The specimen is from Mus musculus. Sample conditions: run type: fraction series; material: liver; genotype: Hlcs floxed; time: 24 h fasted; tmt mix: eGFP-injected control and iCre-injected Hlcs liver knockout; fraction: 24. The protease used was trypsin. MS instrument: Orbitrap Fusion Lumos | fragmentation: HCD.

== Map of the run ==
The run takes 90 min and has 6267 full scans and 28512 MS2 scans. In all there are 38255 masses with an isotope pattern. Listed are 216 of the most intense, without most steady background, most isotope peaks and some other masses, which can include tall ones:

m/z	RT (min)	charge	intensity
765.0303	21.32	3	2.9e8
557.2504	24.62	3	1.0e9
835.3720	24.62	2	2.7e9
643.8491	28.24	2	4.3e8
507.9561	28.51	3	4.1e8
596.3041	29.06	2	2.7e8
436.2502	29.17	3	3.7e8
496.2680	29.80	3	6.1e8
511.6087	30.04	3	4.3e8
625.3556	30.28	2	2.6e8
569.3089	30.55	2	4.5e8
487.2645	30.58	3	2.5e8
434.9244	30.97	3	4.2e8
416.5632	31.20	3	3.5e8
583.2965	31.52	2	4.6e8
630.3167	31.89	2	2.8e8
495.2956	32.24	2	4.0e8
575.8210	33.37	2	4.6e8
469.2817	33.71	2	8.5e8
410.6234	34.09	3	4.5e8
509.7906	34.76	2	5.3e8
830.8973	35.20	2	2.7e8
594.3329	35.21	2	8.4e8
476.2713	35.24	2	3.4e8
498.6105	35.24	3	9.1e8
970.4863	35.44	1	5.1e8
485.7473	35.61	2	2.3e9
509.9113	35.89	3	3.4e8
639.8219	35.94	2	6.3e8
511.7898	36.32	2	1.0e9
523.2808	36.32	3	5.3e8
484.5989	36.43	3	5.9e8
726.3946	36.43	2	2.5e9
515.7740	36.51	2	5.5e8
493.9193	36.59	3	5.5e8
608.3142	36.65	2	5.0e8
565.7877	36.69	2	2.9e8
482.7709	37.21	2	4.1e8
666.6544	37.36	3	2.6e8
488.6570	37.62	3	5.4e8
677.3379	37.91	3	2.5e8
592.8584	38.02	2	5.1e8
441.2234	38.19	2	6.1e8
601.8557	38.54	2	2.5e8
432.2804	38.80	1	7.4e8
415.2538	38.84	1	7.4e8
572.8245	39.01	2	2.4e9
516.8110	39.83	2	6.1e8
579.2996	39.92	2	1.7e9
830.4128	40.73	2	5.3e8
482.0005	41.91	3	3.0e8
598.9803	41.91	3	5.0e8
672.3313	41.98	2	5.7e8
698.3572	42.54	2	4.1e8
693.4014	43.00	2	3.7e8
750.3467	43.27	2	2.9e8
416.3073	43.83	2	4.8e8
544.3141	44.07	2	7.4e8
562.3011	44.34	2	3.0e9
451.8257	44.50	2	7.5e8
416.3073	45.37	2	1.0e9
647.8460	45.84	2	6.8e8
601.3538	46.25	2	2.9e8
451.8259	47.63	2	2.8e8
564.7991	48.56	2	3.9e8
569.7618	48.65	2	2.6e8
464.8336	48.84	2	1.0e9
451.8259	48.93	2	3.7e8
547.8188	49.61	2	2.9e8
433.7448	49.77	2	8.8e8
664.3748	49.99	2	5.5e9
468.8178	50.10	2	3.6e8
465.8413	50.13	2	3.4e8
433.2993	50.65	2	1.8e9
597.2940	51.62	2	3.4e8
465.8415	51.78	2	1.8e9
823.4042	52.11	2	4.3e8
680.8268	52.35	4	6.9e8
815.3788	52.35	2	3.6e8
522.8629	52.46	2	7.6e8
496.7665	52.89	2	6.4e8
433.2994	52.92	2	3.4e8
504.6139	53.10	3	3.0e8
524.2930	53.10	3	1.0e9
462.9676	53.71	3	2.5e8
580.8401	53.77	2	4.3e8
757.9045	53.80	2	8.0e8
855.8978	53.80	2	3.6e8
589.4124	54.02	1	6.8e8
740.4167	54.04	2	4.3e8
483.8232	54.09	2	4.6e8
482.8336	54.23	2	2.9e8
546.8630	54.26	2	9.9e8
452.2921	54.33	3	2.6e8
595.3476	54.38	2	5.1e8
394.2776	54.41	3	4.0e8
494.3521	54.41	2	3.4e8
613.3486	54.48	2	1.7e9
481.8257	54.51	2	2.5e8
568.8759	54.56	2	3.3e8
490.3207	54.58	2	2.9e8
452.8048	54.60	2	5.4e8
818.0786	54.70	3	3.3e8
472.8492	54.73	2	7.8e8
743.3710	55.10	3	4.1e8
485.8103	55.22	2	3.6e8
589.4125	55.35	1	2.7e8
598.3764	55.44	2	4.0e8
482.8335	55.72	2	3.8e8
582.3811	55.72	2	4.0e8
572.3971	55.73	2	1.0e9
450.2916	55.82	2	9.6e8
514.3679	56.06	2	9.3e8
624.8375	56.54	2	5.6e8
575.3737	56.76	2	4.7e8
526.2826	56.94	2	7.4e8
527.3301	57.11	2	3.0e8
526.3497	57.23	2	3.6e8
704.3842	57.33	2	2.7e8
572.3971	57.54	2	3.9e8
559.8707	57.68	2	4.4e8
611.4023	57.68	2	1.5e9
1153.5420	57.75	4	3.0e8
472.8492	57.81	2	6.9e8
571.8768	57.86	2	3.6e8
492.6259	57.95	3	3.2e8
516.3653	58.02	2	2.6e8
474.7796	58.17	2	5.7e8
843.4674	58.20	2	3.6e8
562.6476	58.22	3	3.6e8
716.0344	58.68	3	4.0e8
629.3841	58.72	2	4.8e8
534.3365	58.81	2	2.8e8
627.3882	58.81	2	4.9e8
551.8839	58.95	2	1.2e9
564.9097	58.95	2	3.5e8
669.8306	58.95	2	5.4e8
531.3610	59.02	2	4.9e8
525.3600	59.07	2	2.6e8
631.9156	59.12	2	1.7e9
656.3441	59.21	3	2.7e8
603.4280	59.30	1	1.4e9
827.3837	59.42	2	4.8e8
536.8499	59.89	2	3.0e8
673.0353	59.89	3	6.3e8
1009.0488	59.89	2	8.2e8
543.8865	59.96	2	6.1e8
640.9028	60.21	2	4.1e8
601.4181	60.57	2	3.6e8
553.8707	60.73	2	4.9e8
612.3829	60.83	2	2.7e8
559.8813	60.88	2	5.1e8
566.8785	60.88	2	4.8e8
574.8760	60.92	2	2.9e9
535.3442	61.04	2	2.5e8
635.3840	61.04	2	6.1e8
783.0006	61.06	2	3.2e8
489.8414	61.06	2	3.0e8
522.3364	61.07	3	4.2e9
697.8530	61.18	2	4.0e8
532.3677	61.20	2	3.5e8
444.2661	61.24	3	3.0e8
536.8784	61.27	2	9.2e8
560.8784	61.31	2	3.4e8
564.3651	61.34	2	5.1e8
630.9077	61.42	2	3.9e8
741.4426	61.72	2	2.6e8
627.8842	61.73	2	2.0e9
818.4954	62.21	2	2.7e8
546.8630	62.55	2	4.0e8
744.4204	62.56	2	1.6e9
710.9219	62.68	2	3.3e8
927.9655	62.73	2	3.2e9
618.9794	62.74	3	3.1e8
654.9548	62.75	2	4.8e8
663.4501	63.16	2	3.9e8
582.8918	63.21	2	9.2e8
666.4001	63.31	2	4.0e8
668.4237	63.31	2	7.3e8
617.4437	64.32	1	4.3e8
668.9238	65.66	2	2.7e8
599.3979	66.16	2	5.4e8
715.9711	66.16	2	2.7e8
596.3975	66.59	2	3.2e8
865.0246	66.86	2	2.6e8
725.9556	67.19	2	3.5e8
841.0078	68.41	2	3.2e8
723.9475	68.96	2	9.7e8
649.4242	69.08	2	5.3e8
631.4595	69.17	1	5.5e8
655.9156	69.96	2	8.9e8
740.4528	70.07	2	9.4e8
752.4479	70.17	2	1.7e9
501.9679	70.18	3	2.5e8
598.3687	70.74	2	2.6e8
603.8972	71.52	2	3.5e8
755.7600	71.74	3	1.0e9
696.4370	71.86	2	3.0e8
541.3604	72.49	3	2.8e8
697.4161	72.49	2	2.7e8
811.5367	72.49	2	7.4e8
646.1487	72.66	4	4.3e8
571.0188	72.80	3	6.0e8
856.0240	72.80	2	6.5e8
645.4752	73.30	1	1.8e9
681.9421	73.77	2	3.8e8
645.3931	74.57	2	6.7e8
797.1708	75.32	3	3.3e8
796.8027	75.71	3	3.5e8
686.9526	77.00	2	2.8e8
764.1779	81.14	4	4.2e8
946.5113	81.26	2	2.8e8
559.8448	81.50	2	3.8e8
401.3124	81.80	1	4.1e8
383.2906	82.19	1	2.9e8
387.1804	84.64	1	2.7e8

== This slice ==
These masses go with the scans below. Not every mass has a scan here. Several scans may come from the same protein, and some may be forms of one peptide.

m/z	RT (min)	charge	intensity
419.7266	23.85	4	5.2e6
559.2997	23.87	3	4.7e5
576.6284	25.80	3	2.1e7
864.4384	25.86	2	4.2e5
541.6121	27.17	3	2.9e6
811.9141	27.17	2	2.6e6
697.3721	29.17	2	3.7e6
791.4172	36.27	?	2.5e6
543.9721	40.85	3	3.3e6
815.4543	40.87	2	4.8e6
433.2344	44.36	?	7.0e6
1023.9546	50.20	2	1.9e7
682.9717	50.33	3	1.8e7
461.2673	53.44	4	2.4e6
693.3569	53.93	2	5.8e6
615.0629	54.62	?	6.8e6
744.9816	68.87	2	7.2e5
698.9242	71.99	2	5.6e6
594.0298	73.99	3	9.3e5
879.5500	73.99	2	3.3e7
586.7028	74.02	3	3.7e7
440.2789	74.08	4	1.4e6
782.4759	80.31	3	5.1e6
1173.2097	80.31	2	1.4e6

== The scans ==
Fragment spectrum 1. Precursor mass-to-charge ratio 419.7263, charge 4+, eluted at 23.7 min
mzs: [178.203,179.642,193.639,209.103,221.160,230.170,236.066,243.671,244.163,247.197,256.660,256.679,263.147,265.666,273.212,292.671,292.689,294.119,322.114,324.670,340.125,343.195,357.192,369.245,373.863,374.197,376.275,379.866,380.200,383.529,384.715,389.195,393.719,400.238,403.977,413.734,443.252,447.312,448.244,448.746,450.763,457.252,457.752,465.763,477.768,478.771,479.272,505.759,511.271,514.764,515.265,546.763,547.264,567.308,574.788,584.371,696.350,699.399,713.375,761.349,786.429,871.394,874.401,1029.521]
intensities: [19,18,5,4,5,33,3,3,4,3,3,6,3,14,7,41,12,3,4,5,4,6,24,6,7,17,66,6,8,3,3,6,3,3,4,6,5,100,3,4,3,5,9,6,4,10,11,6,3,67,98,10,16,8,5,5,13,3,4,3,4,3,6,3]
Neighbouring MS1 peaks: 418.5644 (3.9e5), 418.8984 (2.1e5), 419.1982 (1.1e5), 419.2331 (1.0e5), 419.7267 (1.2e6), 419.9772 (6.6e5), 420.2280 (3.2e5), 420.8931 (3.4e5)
Proposed peptides:
- [+229.1629]-RM[+15.9949]DEISDHAK[+229.1629] (prob. 0.99)
What each peak is:
376.275 y1 +K[+229.1629]
447.312 y2 +A
584.371 y3 +H
292.689 y3++
699.399 y4 +D
786.429 y5 +S
393.719 y5++
193.639 b1++ +[+229.1629]-R
324.670 b3++ +M[+15.9949]D
389.195 b4++ +E
546.763 b7++ +ISD
384.715 y5-H2O++
713.375 b4-CH4SO
322.114 internal SDH-H2O
340.125 internal SDH
230.170 intact tag

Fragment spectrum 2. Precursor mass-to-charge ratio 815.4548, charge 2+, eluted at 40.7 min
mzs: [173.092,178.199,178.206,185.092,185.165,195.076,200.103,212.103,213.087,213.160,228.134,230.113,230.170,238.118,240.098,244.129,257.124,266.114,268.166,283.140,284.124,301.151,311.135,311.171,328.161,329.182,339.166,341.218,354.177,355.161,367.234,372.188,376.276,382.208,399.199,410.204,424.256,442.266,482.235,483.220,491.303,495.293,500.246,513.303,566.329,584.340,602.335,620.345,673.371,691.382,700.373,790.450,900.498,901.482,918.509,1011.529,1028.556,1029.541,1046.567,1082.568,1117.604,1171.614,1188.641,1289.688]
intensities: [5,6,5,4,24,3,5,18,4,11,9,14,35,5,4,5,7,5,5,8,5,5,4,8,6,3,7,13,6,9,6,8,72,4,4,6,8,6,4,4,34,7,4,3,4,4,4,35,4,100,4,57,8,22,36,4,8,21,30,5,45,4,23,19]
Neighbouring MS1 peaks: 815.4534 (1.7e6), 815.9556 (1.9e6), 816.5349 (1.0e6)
Proposed peptides:
- LVQTAAQQVAEDK[+229.1629] (prob. 0.99)
What each peak is:
376.276 y1 +K[+229.1629]
491.303 y2 +D
620.345 y3 +E
691.382 y4 +A
790.450 y5 +V
918.509 y6 +Q
1046.567 y7 +Q
1117.604 y8 +A
1188.641 y9 +A
1289.688 y10 +T
213.160 b2 +LV
341.218 b3 +Q
442.266 b4 +T
513.303 b5 +A
584.340 b6 +A
602.335 y3-H2O
673.371 y4-H2O
900.498 y6-H2O
901.482 y6-NH3
1028.556 y7-H2O
1029.541 y7-NH3
1171.614 y9-NH3
700.373 y11-H2O++
424.256 b4-H2O
495.293 b5-H2O
566.329 b6-H2O
185.165 a2
173.092 internal TA
200.103 internal AQ
212.103 internal QT-H2O
228.134 internal VQ
230.113 internal QT
244.129 internal TAA
257.124 internal QQ
283.140 internal QTA-H2O
301.151 internal QTA
311.171 internal VQT-H2O
328.161 internal AQQ
329.182 internal VQT
372.188 internal QTAA
399.199 internal AAQQ
230.170 intact tag

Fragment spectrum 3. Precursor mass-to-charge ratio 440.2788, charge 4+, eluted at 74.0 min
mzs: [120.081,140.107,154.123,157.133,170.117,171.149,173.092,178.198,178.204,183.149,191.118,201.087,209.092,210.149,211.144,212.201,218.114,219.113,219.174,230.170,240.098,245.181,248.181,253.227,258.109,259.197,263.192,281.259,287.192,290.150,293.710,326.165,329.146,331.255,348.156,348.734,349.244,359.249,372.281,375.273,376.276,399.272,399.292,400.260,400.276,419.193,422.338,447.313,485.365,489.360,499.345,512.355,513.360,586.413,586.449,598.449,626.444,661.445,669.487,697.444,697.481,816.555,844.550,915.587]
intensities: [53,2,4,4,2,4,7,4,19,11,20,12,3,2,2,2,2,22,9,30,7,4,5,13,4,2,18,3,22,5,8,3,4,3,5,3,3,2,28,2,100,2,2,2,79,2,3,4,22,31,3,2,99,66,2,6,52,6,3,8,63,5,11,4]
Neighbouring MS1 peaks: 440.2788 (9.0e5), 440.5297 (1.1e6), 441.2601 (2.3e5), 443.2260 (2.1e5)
Proposed peptides:
- [+229.1629]-GLLLAFAEQPIK[+229.1629] (prob. 0.99)
What each peak is:
376.276 y1 +K[+229.1629]
489.360 y2 +I
245.181 y2++
586.413 y3 +P
293.710 y3++
287.192 b1 +[+229.1629]-G
400.276 b2 +L
513.360 b3 +L
626.444 b4 +L
697.481 b5 +A
844.550 b6 +F
915.587 b7 +A
359.249 y1-NH3
697.444 y4-NH3
259.197 a1
372.281 a2
485.365 a3
598.449 a4
669.487 a5
816.555 a6
173.092 internal AE-CO
183.149 internal PI-CO
191.118 internal AF-CO
201.087 internal AE
211.144 internal PI
219.113 internal AF
240.098 internal EQ-H2O
258.109 internal EQ
290.150 internal AFA
329.146 internal AEQ
348.156 internal FAE
419.193 internal AFAE
120.081 immonium F
230.170 intact tag

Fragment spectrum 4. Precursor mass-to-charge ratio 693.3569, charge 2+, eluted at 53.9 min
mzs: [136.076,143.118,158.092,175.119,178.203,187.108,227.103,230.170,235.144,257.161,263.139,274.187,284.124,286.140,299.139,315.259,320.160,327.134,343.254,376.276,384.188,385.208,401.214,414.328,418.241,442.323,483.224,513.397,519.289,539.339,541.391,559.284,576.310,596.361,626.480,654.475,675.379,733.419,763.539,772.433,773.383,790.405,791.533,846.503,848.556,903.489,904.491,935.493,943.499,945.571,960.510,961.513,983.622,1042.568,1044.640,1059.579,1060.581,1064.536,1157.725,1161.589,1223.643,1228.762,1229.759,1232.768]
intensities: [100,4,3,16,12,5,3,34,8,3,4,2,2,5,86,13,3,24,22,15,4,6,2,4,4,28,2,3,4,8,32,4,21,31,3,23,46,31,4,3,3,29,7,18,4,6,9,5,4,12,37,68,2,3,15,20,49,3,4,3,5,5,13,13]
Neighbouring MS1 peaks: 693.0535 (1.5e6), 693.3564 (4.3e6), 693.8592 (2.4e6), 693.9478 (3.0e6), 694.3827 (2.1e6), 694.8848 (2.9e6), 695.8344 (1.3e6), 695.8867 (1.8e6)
Proposed peptides:
- YYVGIDVGTGSVR (prob. 0.99)
What each peak is:
175.119 y1 +R
274.187 y2 +V
418.241 y4 +GS
519.289 y5 +T
576.310 y6 +G
675.379 y7 +V
790.405 y8 +D
903.489 y9 +I
960.510 y10 +G
1059.579 y11 +V
327.134 b2 +YY
483.224 b4 +VG
158.092 y1-NH3
257.161 y2-NH3
401.214 y4-NH3
559.284 y6-NH3
773.383 y8-NH3
299.139 a2
187.108 internal SV
235.144 internal YV-CO
263.139 internal YV
286.140 internal GID
320.160 internal YVG
385.208 internal VGID
136.076 immonium Y

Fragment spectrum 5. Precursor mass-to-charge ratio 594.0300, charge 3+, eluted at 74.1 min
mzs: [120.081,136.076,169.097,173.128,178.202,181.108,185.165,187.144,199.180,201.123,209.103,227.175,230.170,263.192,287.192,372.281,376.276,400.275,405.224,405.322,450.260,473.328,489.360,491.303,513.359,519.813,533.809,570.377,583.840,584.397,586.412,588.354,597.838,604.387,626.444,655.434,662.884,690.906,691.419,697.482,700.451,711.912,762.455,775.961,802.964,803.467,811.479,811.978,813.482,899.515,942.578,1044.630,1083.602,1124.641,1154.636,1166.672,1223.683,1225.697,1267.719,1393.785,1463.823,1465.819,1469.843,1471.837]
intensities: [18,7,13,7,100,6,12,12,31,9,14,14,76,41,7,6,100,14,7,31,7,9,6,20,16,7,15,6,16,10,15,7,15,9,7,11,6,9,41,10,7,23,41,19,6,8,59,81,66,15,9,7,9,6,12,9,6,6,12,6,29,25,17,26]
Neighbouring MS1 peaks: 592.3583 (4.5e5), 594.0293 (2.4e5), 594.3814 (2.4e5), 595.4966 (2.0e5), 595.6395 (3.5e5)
Against scan 3, the neutral mass is about 21.98 Da heavier. Shared peaks include that scan's b1, b2, b3, b4, b5, y1, y2 and y3.
Proposed peptides:
- [+229.1629]-GLLLAFAEQPIK[+229.1629] and a sodium ion in place of a proton (+21.982 Da), position not fixed by the fragments (prob. 0.90)
What each peak is:
376.276 y1 +K[+229.1629]
489.360 y2 +I
586.412 y3 +P
1083.602 y7
1154.636 y8 +A
1267.719 y9 +L
690.906 y10++ +L
287.192 b1 +[+229.1629]-G
400.275 b2 +L
513.359 b3 +L
626.444 b4 +L
697.482 b5 +A
372.281 a2
588.354 p-NH3+++
120.081 immonium F
230.170 intact tag

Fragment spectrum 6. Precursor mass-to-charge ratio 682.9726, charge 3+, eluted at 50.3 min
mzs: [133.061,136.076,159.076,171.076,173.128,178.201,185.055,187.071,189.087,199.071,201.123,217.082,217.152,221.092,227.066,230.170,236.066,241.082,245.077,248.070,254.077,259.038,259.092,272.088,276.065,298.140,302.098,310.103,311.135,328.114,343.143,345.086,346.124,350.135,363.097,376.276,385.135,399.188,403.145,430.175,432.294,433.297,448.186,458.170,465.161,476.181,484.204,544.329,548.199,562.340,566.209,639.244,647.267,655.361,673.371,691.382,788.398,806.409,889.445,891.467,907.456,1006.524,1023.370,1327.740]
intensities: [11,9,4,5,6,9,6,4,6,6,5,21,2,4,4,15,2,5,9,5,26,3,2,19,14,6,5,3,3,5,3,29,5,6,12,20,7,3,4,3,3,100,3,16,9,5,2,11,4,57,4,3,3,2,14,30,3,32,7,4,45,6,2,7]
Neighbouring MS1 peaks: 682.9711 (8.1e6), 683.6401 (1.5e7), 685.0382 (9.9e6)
Proposed peptides:
- DC[+57.0215]SIYGEDTVTDEEGK[+229.1629] (prob. 0.99)
What each peak is:
376.276 y1 +K[+229.1629]
433.297 y2 +G
217.152 y2++
562.340 y3 +E
691.382 y4 +E
806.409 y5 +D
907.456 y6 +T
1006.524 y7 +V
276.065 b2 +DC[+57.0215]
363.097 b3 +S
476.181 b4 +I
639.244 b5 +Y
544.329 y3-H2O
673.371 y4-H2O
788.398 y5-H2O
889.445 y6-H2O
345.086 b3-H2O
458.170 b4-H2O
1023.370 b9-H2O
248.070 a2
448.186 a4
159.076 internal GE-CO
173.128 internal SI-CO
187.071 internal GE
189.087 internal DT-CO
199.071 internal DT-H2O
201.123 internal SI
217.082 internal DT
221.092 internal YG
227.066 internal ED-H2O
241.082 internal EE-H2O
245.077 internal ED
259.092 internal EE
302.098 internal GED
328.114 internal EDT-H2O
346.124 internal EDT
350.135 internal YGE
403.145 internal GEDT
465.161 internal YGED
136.076 immonium Y
230.170 intact tag

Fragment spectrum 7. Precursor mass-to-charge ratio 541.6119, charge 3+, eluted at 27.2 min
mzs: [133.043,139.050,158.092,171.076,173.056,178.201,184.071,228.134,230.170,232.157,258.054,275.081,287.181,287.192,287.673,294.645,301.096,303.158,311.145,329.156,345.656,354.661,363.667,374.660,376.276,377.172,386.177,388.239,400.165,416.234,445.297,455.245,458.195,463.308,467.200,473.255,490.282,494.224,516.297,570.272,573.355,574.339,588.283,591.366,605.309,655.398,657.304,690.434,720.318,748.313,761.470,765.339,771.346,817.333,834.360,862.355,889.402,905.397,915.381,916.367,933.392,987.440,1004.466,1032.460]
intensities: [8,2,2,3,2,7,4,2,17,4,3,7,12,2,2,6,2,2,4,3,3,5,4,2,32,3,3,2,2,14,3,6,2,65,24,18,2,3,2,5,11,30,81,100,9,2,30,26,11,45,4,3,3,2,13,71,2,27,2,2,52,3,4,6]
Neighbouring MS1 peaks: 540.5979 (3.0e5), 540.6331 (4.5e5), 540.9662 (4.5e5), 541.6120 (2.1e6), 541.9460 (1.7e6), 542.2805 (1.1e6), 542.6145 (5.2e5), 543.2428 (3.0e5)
Proposed peptides:
- [+229.1629]-GEGDC[+57.0215]NAVQSK[+229.1629] (prob. 0.99)
What each peak is:
376.276 y1 +K[+229.1629]
463.308 y2 +S
232.157 y2++
591.366 y3 +Q
690.434 y4 +V
761.470 y5 +A
287.192 b1 +[+229.1629]-G
416.234 b2 +E
473.255 b3 +G
588.283 b4 +D
748.313 b5 +C[+57.0215]
862.355 b6 +N
933.392 b7 +A
1032.460 b8 +V
445.297 y2-H2O
573.355 y3-H2O
574.339 y3-NH3
287.181 y3-H2O++
287.673 y3-NH3++
455.245 b3-H2O
570.272 b4-H2O
915.381 b7-H2O
916.367 b7-NH3
388.239 a2
720.318 a5
834.360 a6
905.397 a7
1004.466 a8
173.056 internal GD
228.134 internal VQ
275.081 internal C[+57.0215]N
133.043 immonium C(cam)
230.170 intact tag

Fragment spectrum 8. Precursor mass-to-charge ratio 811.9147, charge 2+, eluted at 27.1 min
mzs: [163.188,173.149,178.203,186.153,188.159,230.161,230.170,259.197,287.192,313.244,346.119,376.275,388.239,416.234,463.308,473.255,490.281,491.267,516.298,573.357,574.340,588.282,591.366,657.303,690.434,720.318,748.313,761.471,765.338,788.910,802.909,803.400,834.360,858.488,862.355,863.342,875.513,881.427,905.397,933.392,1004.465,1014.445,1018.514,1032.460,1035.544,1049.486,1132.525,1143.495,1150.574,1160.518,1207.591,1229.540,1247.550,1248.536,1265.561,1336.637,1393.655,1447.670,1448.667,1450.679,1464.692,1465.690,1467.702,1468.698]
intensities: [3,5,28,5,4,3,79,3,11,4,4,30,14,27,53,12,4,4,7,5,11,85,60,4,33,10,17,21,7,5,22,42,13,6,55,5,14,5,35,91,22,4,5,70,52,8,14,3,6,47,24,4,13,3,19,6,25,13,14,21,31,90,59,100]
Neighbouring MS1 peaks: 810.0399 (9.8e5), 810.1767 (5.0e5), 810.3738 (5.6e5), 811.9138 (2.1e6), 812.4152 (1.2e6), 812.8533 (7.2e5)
Same neutral mass as scan 7, in a different charge state and at about the same time. Shared peaks include that scan's b6, b7, b8, y1, y2, y3, y4 and y5.
Proposed peptides:
- [+229.1629]-GEGDC[+57.0215]NAVQSK[+229.1629] (prob. 0.99)
What each peak is:
376.275 y1 +K[+229.1629]
463.308 y2 +S
591.366 y3 +Q
690.434 y4 +V
761.471 y5 +A
875.513 y6 +N
1035.544 y7 +C[+57.0215]
1150.574 y8 +D
1207.591 y9 +G
1336.637 y10 +E
287.192 b1 +[+229.1629]-G
416.234 b2 +E
473.255 b3 +G
588.282 b4 +D
748.313 b5 +C[+57.0215]
862.355 b6 +N
933.392 b7 +A
1032.460 b8 +V
1160.518 b9 +Q
1247.550 b10 +S
573.357 y3-H2O
574.340 y3-NH3
858.488 y6-NH3
1018.514 y7-NH3
1014.445 b8-H2O
1143.495 b9-NH3
1229.540 b10-H2O
259.197 a1
388.239 a2
720.318 a5
834.360 a6
905.397 a7
1004.465 a8
1132.525 a9
802.909 p-H2O++
803.400 p-NH3++
346.119 internal C[+57.0215]NA
230.170 intact tag

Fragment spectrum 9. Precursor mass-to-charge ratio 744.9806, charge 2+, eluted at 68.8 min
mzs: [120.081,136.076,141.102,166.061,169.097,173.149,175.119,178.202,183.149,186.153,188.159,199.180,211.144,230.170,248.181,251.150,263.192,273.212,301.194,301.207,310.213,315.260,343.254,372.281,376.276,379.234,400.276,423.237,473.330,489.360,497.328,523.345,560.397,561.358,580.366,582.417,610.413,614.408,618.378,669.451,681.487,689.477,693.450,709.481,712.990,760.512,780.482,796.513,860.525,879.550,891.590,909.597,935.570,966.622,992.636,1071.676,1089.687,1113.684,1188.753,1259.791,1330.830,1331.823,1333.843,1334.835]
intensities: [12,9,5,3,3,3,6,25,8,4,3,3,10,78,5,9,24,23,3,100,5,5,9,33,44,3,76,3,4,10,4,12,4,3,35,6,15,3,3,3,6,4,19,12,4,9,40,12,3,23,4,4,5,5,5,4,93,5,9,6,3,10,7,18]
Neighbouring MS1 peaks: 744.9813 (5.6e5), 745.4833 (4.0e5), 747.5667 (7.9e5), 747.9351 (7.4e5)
Proposed peptides:
- [+229.1629]-AVPLVSLGFK[+229.1629] (prob. 0.99)
What each peak is:
376.276 y1 +K[+229.1629]
523.345 y2 +F
580.366 y3 +G
693.450 y4 +L
780.482 y5 +S
879.550 y6 +V
992.636 y7 +L
1089.687 y8 +P
1188.753 y9 +V
301.207 b1 +[+229.1629]-A
400.276 b2 +V
497.328 b3 +P
610.413 b4 +L
709.481 b5 +V
796.513 b6 +S
909.597 b7 +L
966.622 b8 +G
1113.684 b9 +F
1071.676 y8-H2O
891.590 b7-H2O
273.212 a1
372.281 a2
582.417 a4
681.487 a5
183.149 internal PL-CO
211.144 internal PL
310.213 internal VPL
120.081 immonium F
230.170 intact tag

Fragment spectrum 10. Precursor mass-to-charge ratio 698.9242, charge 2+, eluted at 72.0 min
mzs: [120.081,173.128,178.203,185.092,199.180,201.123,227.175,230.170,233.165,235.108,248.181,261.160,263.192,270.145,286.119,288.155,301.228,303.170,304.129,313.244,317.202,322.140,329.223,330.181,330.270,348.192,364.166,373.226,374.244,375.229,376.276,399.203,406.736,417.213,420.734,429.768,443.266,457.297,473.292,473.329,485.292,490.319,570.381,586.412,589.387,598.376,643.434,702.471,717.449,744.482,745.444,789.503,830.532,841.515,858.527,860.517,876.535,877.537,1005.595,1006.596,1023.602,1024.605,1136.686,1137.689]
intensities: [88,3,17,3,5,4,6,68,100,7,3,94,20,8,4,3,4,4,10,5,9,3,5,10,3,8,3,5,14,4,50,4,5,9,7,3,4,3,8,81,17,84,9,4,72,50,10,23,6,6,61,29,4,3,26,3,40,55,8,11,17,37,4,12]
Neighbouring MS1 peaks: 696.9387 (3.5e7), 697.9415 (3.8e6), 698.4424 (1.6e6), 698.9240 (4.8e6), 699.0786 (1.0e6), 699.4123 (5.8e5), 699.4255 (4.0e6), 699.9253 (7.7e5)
Proposed peptides:
- FLLFSSLVNK[+229.1629] (prob. 0.99)
What each peak is:
376.276 y1 +K[+229.1629]
490.319 y2 +N
589.387 y3 +V
702.471 y4 +L
789.503 y5 +S
876.535 y6 +S
1023.602 y7 +F
1136.686 y8 +L
261.160 b2 +FL
374.244 b3 +L
473.292 y2-NH3
858.527 y6-H2O
429.768 y6-H2O++
1005.595 y7-H2O
233.165 a2
173.128 internal SL-CO
199.180 internal LL-CO
201.123 internal SL
227.175 internal LL
235.108 internal FS
270.145 internal SSL-H2O
288.155 internal SSL
304.129 internal FSS-H2O
322.140 internal FSS
330.181 internal LFS-H2O
348.192 internal LFS
120.081 immonium F
230.170 intact tag

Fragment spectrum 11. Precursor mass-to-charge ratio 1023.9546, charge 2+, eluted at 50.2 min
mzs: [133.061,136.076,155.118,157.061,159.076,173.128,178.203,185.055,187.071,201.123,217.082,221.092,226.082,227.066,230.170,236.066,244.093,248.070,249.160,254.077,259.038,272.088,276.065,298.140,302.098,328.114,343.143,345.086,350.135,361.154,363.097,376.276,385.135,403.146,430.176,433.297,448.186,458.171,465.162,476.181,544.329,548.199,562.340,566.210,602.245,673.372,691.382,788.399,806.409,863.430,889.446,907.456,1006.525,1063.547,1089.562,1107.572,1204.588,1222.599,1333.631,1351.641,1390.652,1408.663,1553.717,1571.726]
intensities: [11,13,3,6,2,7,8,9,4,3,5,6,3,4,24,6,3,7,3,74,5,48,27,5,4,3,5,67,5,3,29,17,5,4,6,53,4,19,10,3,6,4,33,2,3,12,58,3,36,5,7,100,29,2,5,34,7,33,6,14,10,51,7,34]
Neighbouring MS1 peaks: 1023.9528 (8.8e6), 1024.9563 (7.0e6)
Same neutral mass as scan 6, at another charge and at about the same time. The peaks in common include that scan's b4, y1, y2, y3, y4, y5, y6 and y7.
Proposed peptides:
- DC[+57.0215]SIYGEDTVTDEEGK[+229.1629] (prob. 0.99)
What each peak is:
376.276 y1 +K[+229.1629]
433.297 y2 +G
562.340 y3 +E
691.382 y4 +E
806.409 y5 +D
907.456 y6 +T
1006.525 y7 +V
1107.572 y8 +T
1222.599 y9 +D
1351.641 y10 +E
1408.663 y11 +G
1571.726 y12 +Y
276.065 b2 +DC[+57.0215]
363.097 b3 +S
476.181 b4 +I
544.329 y3-H2O
673.372 y4-H2O
788.399 y5-H2O
889.446 y6-H2O
1089.562 y8-H2O
1204.588 y9-H2O
1333.631 y10-H2O
1390.652 y11-H2O
1553.717 y12-H2O
345.086 b3-H2O
458.171 b4-H2O
248.070 a2
448.186 a4
159.076 internal GE-CO
173.128 internal SI-CO
187.071 internal GE
201.123 internal SI
217.082 internal DT
221.092 internal YG
302.098 internal GED
343.143 internal C[+57.0215]SI-H2O
350.135 internal YGE
361.154 internal C[+57.0215]SI
403.146 internal GEDT
465.162 internal YGED
136.076 immonium Y
230.170 intact tag

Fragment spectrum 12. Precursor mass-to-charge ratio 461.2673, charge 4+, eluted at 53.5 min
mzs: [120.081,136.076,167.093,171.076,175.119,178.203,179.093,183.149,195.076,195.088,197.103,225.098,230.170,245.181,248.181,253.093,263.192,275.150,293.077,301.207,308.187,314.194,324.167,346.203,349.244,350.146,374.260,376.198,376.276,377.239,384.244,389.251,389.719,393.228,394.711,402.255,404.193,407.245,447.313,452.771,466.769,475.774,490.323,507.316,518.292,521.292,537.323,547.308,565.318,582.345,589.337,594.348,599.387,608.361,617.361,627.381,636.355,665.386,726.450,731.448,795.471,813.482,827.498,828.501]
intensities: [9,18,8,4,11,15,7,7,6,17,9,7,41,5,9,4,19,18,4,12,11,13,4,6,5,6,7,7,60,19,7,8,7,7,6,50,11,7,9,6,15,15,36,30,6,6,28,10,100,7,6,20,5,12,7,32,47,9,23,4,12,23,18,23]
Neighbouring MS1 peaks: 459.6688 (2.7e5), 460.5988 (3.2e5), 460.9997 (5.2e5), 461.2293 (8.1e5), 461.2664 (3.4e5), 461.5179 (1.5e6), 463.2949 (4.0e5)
Proposed peptides:
- [+229.1629]-FIHVSHLNASMK[+229.1629] (prob. 0.99)
What each peak is:
376.276 y1 +K[+229.1629]
507.316 y2 +M
594.348 y3 +S
665.386 y4 +A
377.239 b1 +[+229.1629]-F
490.323 b2 +I
627.381 b3 +H
314.194 b3++
726.450 b4 +V
813.482 b5 +S
407.245 b5++
475.774 b6++ +H
589.337 b8++ +LN
393.228 b8+++
795.471 b5-H2O
466.769 b6-H2O++
349.244 a1
599.387 a3
324.167 internal HVS
120.081 immonium F
230.170 intact tag

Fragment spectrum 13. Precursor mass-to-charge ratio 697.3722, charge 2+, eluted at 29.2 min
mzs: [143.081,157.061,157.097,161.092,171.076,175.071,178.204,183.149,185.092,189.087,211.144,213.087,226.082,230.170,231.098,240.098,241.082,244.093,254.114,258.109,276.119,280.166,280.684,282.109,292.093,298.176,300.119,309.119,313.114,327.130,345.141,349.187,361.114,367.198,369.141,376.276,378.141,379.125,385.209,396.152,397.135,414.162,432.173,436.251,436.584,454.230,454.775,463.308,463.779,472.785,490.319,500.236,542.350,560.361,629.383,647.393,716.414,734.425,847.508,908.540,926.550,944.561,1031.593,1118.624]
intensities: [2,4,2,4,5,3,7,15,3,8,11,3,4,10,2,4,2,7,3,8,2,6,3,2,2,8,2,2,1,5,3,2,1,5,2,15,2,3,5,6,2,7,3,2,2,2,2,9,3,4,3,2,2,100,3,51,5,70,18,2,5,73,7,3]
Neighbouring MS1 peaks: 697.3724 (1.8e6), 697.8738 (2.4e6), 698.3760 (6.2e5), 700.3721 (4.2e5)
Proposed peptides:
- TSSSSPLSSPSK[+229.1629] (prob. 0.99)
What each peak is:
376.276 y1 +K[+229.1629]
463.308 y2 +S
560.361 y3 +P
647.393 y4 +S
734.425 y5 +S
847.508 y6 +L
944.561 y7 +P
472.785 y7++
1031.593 y8 +S
1118.624 y9 +S
189.087 b2 +TS
276.119 b3 +S
542.350 y3-H2O
629.383 y4-H2O
716.414 y5-H2O
926.550 y7-H2O
463.779 y7-H2O++
171.076 b2-H2O
258.109 b3-H2O
345.141 b4-H2O
432.173 b5-H2O
161.092 a2
157.061 internal SS-H2O
157.097 internal SP-CO
175.071 internal SS
183.149 internal PL-CO
185.092 internal SP
211.144 internal PL
280.166 internal SPL-H2O
298.176 internal SPL
385.209 internal SSPL
230.170 intact tag

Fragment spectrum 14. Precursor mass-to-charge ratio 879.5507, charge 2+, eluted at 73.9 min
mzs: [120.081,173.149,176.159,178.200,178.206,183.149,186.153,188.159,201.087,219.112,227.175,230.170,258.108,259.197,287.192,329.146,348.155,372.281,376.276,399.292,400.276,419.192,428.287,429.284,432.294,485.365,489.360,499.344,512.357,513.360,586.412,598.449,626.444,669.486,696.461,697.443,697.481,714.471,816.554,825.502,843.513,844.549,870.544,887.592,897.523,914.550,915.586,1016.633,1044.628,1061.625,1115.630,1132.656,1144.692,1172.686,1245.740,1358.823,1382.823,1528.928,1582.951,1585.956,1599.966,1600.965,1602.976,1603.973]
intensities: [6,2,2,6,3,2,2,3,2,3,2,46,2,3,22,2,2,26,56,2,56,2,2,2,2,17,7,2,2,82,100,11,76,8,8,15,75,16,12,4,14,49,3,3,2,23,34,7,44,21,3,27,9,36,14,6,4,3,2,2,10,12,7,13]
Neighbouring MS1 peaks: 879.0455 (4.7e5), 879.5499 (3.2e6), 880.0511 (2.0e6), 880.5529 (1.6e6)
Same neutral mass as scan 3, at another charge and at about the same time. The peaks in common include scan 3's b3, b4, b5, b6, b7, y1, y2 and y3.
Proposed peptides:
- [+229.1629]-GLLLAFAEQPIK[+229.1629] (prob. 0.99)
What each peak is:
376.276 y1 +K[+229.1629]
489.360 y2 +I
586.412 y3 +P
714.471 y4 +Q
843.513 y5 +E
914.550 y6 +A
1061.625 y7 +F
1132.656 y8 +A
1245.740 y9 +L
1358.823 y10 +L
287.192 b1 +[+229.1629]-G
400.276 b2 +L
513.360 b3 +L
626.444 b4 +L
697.481 b5 +A
844.549 b6 +F
915.586 b7 +A
1044.628 b8 +E
1172.686 b9 +Q
1382.823 b11 +PI
696.461 y4-H2O
697.443 y4-NH3
825.502 y5-H2O
897.523 y6-NH3
1115.630 y8-NH3
259.197 a1
372.281 a2
485.365 a3
598.449 a4
669.486 a5
816.554 a6
887.592 a7
1016.633 a8
1144.692 a9
870.544 p-H2O++
201.087 internal AE
219.112 internal AF
227.175 internal LL
258.108 internal EQ
329.146 internal AEQ
348.155 internal FAE
419.192 internal AFAE
120.081 immonium F
230.170 intact tag

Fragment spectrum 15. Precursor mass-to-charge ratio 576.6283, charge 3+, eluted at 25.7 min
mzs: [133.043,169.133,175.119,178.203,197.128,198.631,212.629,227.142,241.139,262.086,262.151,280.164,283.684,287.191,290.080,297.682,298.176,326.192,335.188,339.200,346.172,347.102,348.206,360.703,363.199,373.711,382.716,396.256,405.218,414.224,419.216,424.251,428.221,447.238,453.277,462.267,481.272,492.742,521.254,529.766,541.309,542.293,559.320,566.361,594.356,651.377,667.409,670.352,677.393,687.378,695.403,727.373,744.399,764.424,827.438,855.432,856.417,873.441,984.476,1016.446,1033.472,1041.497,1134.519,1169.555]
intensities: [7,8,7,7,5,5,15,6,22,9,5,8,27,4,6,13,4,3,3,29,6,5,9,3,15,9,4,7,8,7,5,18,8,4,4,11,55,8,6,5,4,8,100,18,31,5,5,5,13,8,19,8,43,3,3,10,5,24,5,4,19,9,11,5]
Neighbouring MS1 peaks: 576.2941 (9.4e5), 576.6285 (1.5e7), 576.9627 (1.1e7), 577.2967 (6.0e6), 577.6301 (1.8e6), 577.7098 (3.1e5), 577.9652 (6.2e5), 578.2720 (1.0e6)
Proposed peptides:
- [+229.1629]-GHGLTC[+57.0215]EGQPVTSR (prob. 0.99)
What each peak is:
175.119 y1 +R
262.151 y2 +S
363.199 y3 +T
462.267 y4 +V
559.320 y5 +P
280.164 y5++
687.378 y6 +Q
744.399 y7 +G
873.441 y8 +E
1033.472 y9 +C[+57.0215]
1134.519 y10 +T
287.191 b1 +[+229.1629]-G
424.251 b2 +H
212.629 b2++
481.272 b3 +G
241.139 b3++
594.356 b4 +L
297.682 b4++
695.403 b5 +T
348.206 b5++
855.432 b6 +C[+57.0215]
428.221 b6++
984.476 b7 +E
492.742 b7++
1041.497 b8 +G
521.254 b8++
1169.555 b9 +Q
346.172 y3-NH3
541.309 y5-H2O
542.293 y5-NH3
670.352 y6-NH3
335.188 y6-H2O++
727.373 y7-NH3
856.417 y8-NH3
1016.446 y9-NH3
677.393 b5-H2O
339.200 b5-H2O++
419.216 b6-H2O++
396.256 a2
453.277 a3
566.361 a4
667.409 a5
827.438 a6
169.133 internal PV-CO
197.128 internal PV
262.086 internal TC[+57.0215]
290.080 internal C[+57.0215]E
298.176 internal PVT
347.102 internal C[+57.0215]EG
133.043 immonium C(cam)

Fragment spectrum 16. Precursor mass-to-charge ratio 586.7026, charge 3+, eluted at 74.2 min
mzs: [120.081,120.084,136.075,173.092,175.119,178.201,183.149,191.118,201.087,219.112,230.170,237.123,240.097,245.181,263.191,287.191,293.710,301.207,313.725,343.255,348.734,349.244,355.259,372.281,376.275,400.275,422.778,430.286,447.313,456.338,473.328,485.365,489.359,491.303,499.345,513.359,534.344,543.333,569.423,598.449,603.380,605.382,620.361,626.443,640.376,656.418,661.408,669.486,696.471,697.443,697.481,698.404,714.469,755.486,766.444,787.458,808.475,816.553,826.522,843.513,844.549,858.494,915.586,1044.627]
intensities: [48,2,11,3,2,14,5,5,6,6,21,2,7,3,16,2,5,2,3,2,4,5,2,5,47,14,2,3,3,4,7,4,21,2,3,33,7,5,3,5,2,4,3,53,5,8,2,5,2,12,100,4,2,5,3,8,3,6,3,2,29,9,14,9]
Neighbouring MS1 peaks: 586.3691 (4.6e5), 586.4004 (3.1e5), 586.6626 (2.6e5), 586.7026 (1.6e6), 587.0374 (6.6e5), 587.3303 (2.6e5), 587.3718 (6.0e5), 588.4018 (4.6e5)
The same neutral mass as scan 3, in a different charge state and at about the same time. Shared peaks include that scan's b4, b5, b6, b7, y1, y2, y2++ and y3++.
Proposed peptides:
- [+229.1629]-GLLLAFAEQPIK[+229.1629] (prob. 0.99)
What each peak is:
376.275 y1 +K[+229.1629]
489.359 y2 +I
245.181 y2++
293.710 y3++ +P
714.469 y4 +Q
843.513 y5 +E
287.191 b1 +[+229.1629]-G
400.275 b2 +L
513.359 b3 +L
626.443 b4 +L
697.481 b5 +A
844.549 b6 +F
915.586 b7 +A
1044.627 b8 +E
697.443 y4-NH3
372.281 a2
485.365 a3
598.449 a4
669.486 a5
816.553 a6
173.092 internal AE-CO
191.118 internal AF-CO
201.087 internal AE
219.112 internal AF
120.081 immonium F
230.170 intact tag

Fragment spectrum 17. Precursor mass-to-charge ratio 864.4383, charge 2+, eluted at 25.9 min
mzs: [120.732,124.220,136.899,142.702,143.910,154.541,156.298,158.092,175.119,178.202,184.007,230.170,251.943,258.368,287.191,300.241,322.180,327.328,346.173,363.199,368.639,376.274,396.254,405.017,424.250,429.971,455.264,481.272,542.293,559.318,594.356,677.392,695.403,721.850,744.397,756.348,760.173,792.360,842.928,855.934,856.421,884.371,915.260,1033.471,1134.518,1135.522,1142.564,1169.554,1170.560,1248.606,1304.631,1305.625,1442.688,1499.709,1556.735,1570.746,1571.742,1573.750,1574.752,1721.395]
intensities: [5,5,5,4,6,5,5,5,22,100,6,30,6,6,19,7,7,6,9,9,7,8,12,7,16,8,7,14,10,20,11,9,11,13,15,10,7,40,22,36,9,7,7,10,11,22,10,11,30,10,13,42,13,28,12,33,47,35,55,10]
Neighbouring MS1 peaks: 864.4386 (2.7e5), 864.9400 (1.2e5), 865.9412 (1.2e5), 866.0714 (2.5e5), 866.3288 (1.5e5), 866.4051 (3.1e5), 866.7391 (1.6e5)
The same neutral mass as scan 15, at another charge and at about the same time. Shared peaks include scan 15's b5, b9, y1, y3, y5, y7, y9 and y10.
Proposed peptides:
- [+229.1629]-GHGLTC[+57.0215]EGQPVTSR (prob. 0.99)
What each peak is:
175.119 y1 +R
363.199 y3 +TS
559.318 y5 +PV
744.397 y7 +GQ
1033.471 y9 +C[+57.0215]E
1134.518 y10 +T
1304.631 y12 +GL
287.191 b1 +[+229.1629]-G
424.250 b2 +H
481.272 b3 +G
594.356 b4 +L
695.403 b5 +T
1169.554 b9
158.092 y1-NH3
346.173 y3-NH3
542.293 y5-NH3
856.421 y8-NH3
677.392 b5-H2O
1248.606 b10-H2O
396.254 a2
230.170 intact tag

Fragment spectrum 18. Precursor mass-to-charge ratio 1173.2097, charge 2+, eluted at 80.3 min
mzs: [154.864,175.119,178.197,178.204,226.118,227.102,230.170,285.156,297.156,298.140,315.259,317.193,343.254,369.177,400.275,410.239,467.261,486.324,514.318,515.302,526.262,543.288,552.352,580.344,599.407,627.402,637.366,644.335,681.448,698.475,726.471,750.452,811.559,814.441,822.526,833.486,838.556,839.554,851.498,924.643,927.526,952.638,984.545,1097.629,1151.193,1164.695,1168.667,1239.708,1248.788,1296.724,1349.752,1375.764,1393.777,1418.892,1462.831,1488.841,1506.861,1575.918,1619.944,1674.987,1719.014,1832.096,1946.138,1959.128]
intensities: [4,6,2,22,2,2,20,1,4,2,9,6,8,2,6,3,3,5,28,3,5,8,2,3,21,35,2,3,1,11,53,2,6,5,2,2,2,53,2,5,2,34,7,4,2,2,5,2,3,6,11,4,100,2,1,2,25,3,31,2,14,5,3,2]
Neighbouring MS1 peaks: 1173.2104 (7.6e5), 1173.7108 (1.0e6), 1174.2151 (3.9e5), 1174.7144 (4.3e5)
Proposed peptides:
- [+229.1629]-IGNLVLLPGAALGIGLTPEAAR (prob. 0.99)
What each peak is:
175.119 y1 +R
317.193 y3 +AA
543.288 y5 +PE
644.335 y6 +T
814.441 y8 +GL
927.526 y9 +I
984.545 y10 +G
1097.629 y11 +L
1168.667 y12 +A
1239.708 y13 +A
1296.724 y14 +G
1393.777 y15 +P
1506.861 y16 +L
1619.944 y17 +L
1719.014 y18 +V
1832.096 y19 +L
1946.138 y20 +N
343.254 b1 +[+229.1629]-I
400.275 b2 +G
514.318 b3 +N
627.402 b4 +L
726.471 b5 +V
839.554 b6 +L
952.638 b7 +L
1248.788 b11
1418.892 b13 +LG
526.262 y5-NH3
1375.764 y15-H2O
1488.841 y16-H2O
851.498 y18-NH3++
822.526 b6-NH3
315.259 a1
486.324 a3
599.407 a4
698.475 a5
811.559 a6
924.643 a7
1164.695 p-NH3++
226.118 internal PGA
227.102 internal PE
285.156 internal GNL
297.156 internal PGAA
298.140 internal PEA
369.177 internal PEAA
410.239 internal PGAAL
467.261 internal PGAALG
230.170 intact tag

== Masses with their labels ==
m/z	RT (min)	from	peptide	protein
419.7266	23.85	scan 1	[+229.1629]-RM[+15.9949]DEISDHAK[+229.1629]	Eif5
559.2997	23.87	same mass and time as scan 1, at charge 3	[+229.1629]-RM[+15.9949]DEISDHAK[+229.1629]	Eif5
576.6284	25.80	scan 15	[+229.1629]-GHGLTC[+57.0215]EGQPVTSR	Fggy
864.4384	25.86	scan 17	[+229.1629]-GHGLTC[+57.0215]EGQPVTSR	Fggy
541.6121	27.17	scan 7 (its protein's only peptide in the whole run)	[+229.1629]-GEGDC[+57.0215]NAVQSK[+229.1629]	Tyw1 (rests on one peptide)
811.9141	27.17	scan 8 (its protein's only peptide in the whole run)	[+229.1629]-GEGDC[+57.0215]NAVQSK[+229.1629]	Tyw1 (rests on one peptide)
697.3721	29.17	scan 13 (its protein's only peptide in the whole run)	TSSSSPLSSPSK[+229.1629]	Tex2 (rests on one peptide)
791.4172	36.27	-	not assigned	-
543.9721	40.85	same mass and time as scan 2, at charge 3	LVQTAAQQVAEDK[+229.1629]	Hikeshi
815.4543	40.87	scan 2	LVQTAAQQVAEDK[+229.1629]	Hikeshi
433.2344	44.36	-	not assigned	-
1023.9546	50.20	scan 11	DC[+57.0215]SIYGEDTVTDEEGK[+229.1629]	Nomo1
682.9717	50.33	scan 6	DC[+57.0215]SIYGEDTVTDEEGK[+229.1629]	Nomo1
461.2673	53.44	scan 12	[+229.1629]-FIHVSHLNASMK[+229.1629]	Ndufa9
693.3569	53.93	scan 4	YYVGIDVGTGSVR	Fggy
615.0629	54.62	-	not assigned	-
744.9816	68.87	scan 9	[+229.1629]-AVPLVSLGFK[+229.1629]	Ndufa9
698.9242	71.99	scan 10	FLLFSSLVNK[+229.1629]	Nomo1
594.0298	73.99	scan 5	[+229.1629]-GLLLAFAEQPIK[+229.1629] plus a sodium ion in place of a proton (+21.982 Da), site not determined	Fggy
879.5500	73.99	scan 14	[+229.1629]-GLLLAFAEQPIK[+229.1629]	Fggy
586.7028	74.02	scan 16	[+229.1629]-GLLLAFAEQPIK[+229.1629]	Fggy
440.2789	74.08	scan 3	[+229.1629]-GLLLAFAEQPIK[+229.1629]	Fggy
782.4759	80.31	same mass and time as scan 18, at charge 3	[+229.1629]-IGNLVLLPGAALGIGLTPEAAR	Fggy
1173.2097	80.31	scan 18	[+229.1629]-IGNLVLLPGAALGIGLTPEAAR	Fggy

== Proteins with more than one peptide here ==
- Scans 3, 4, 5, 14, 15, 16, 17 and 18: 4 peptides of FGGY carbohydrate kinase domain-containing protein (Fggy, A2AJL3). These scans cover residues 12-24, 32-43, 224-245 and 276-289 of its 552 residues.
- Scans 6, 10 and 11: 2 peptides of BOS complex subunit NOMO1 (Nomo1, Q6GQT9). These scans cover residues 227-236 and 979-994 of its 1214 residues.
- Scans 9 and 12: 2 peptides of NADH dehydrogenase [ubiquinone] 1 alpha subcomplex subunit 9, mitochondrial (Ndufa9, Q9DC69). These scans cover residues 164-175 and 225-234 of its 377 residues.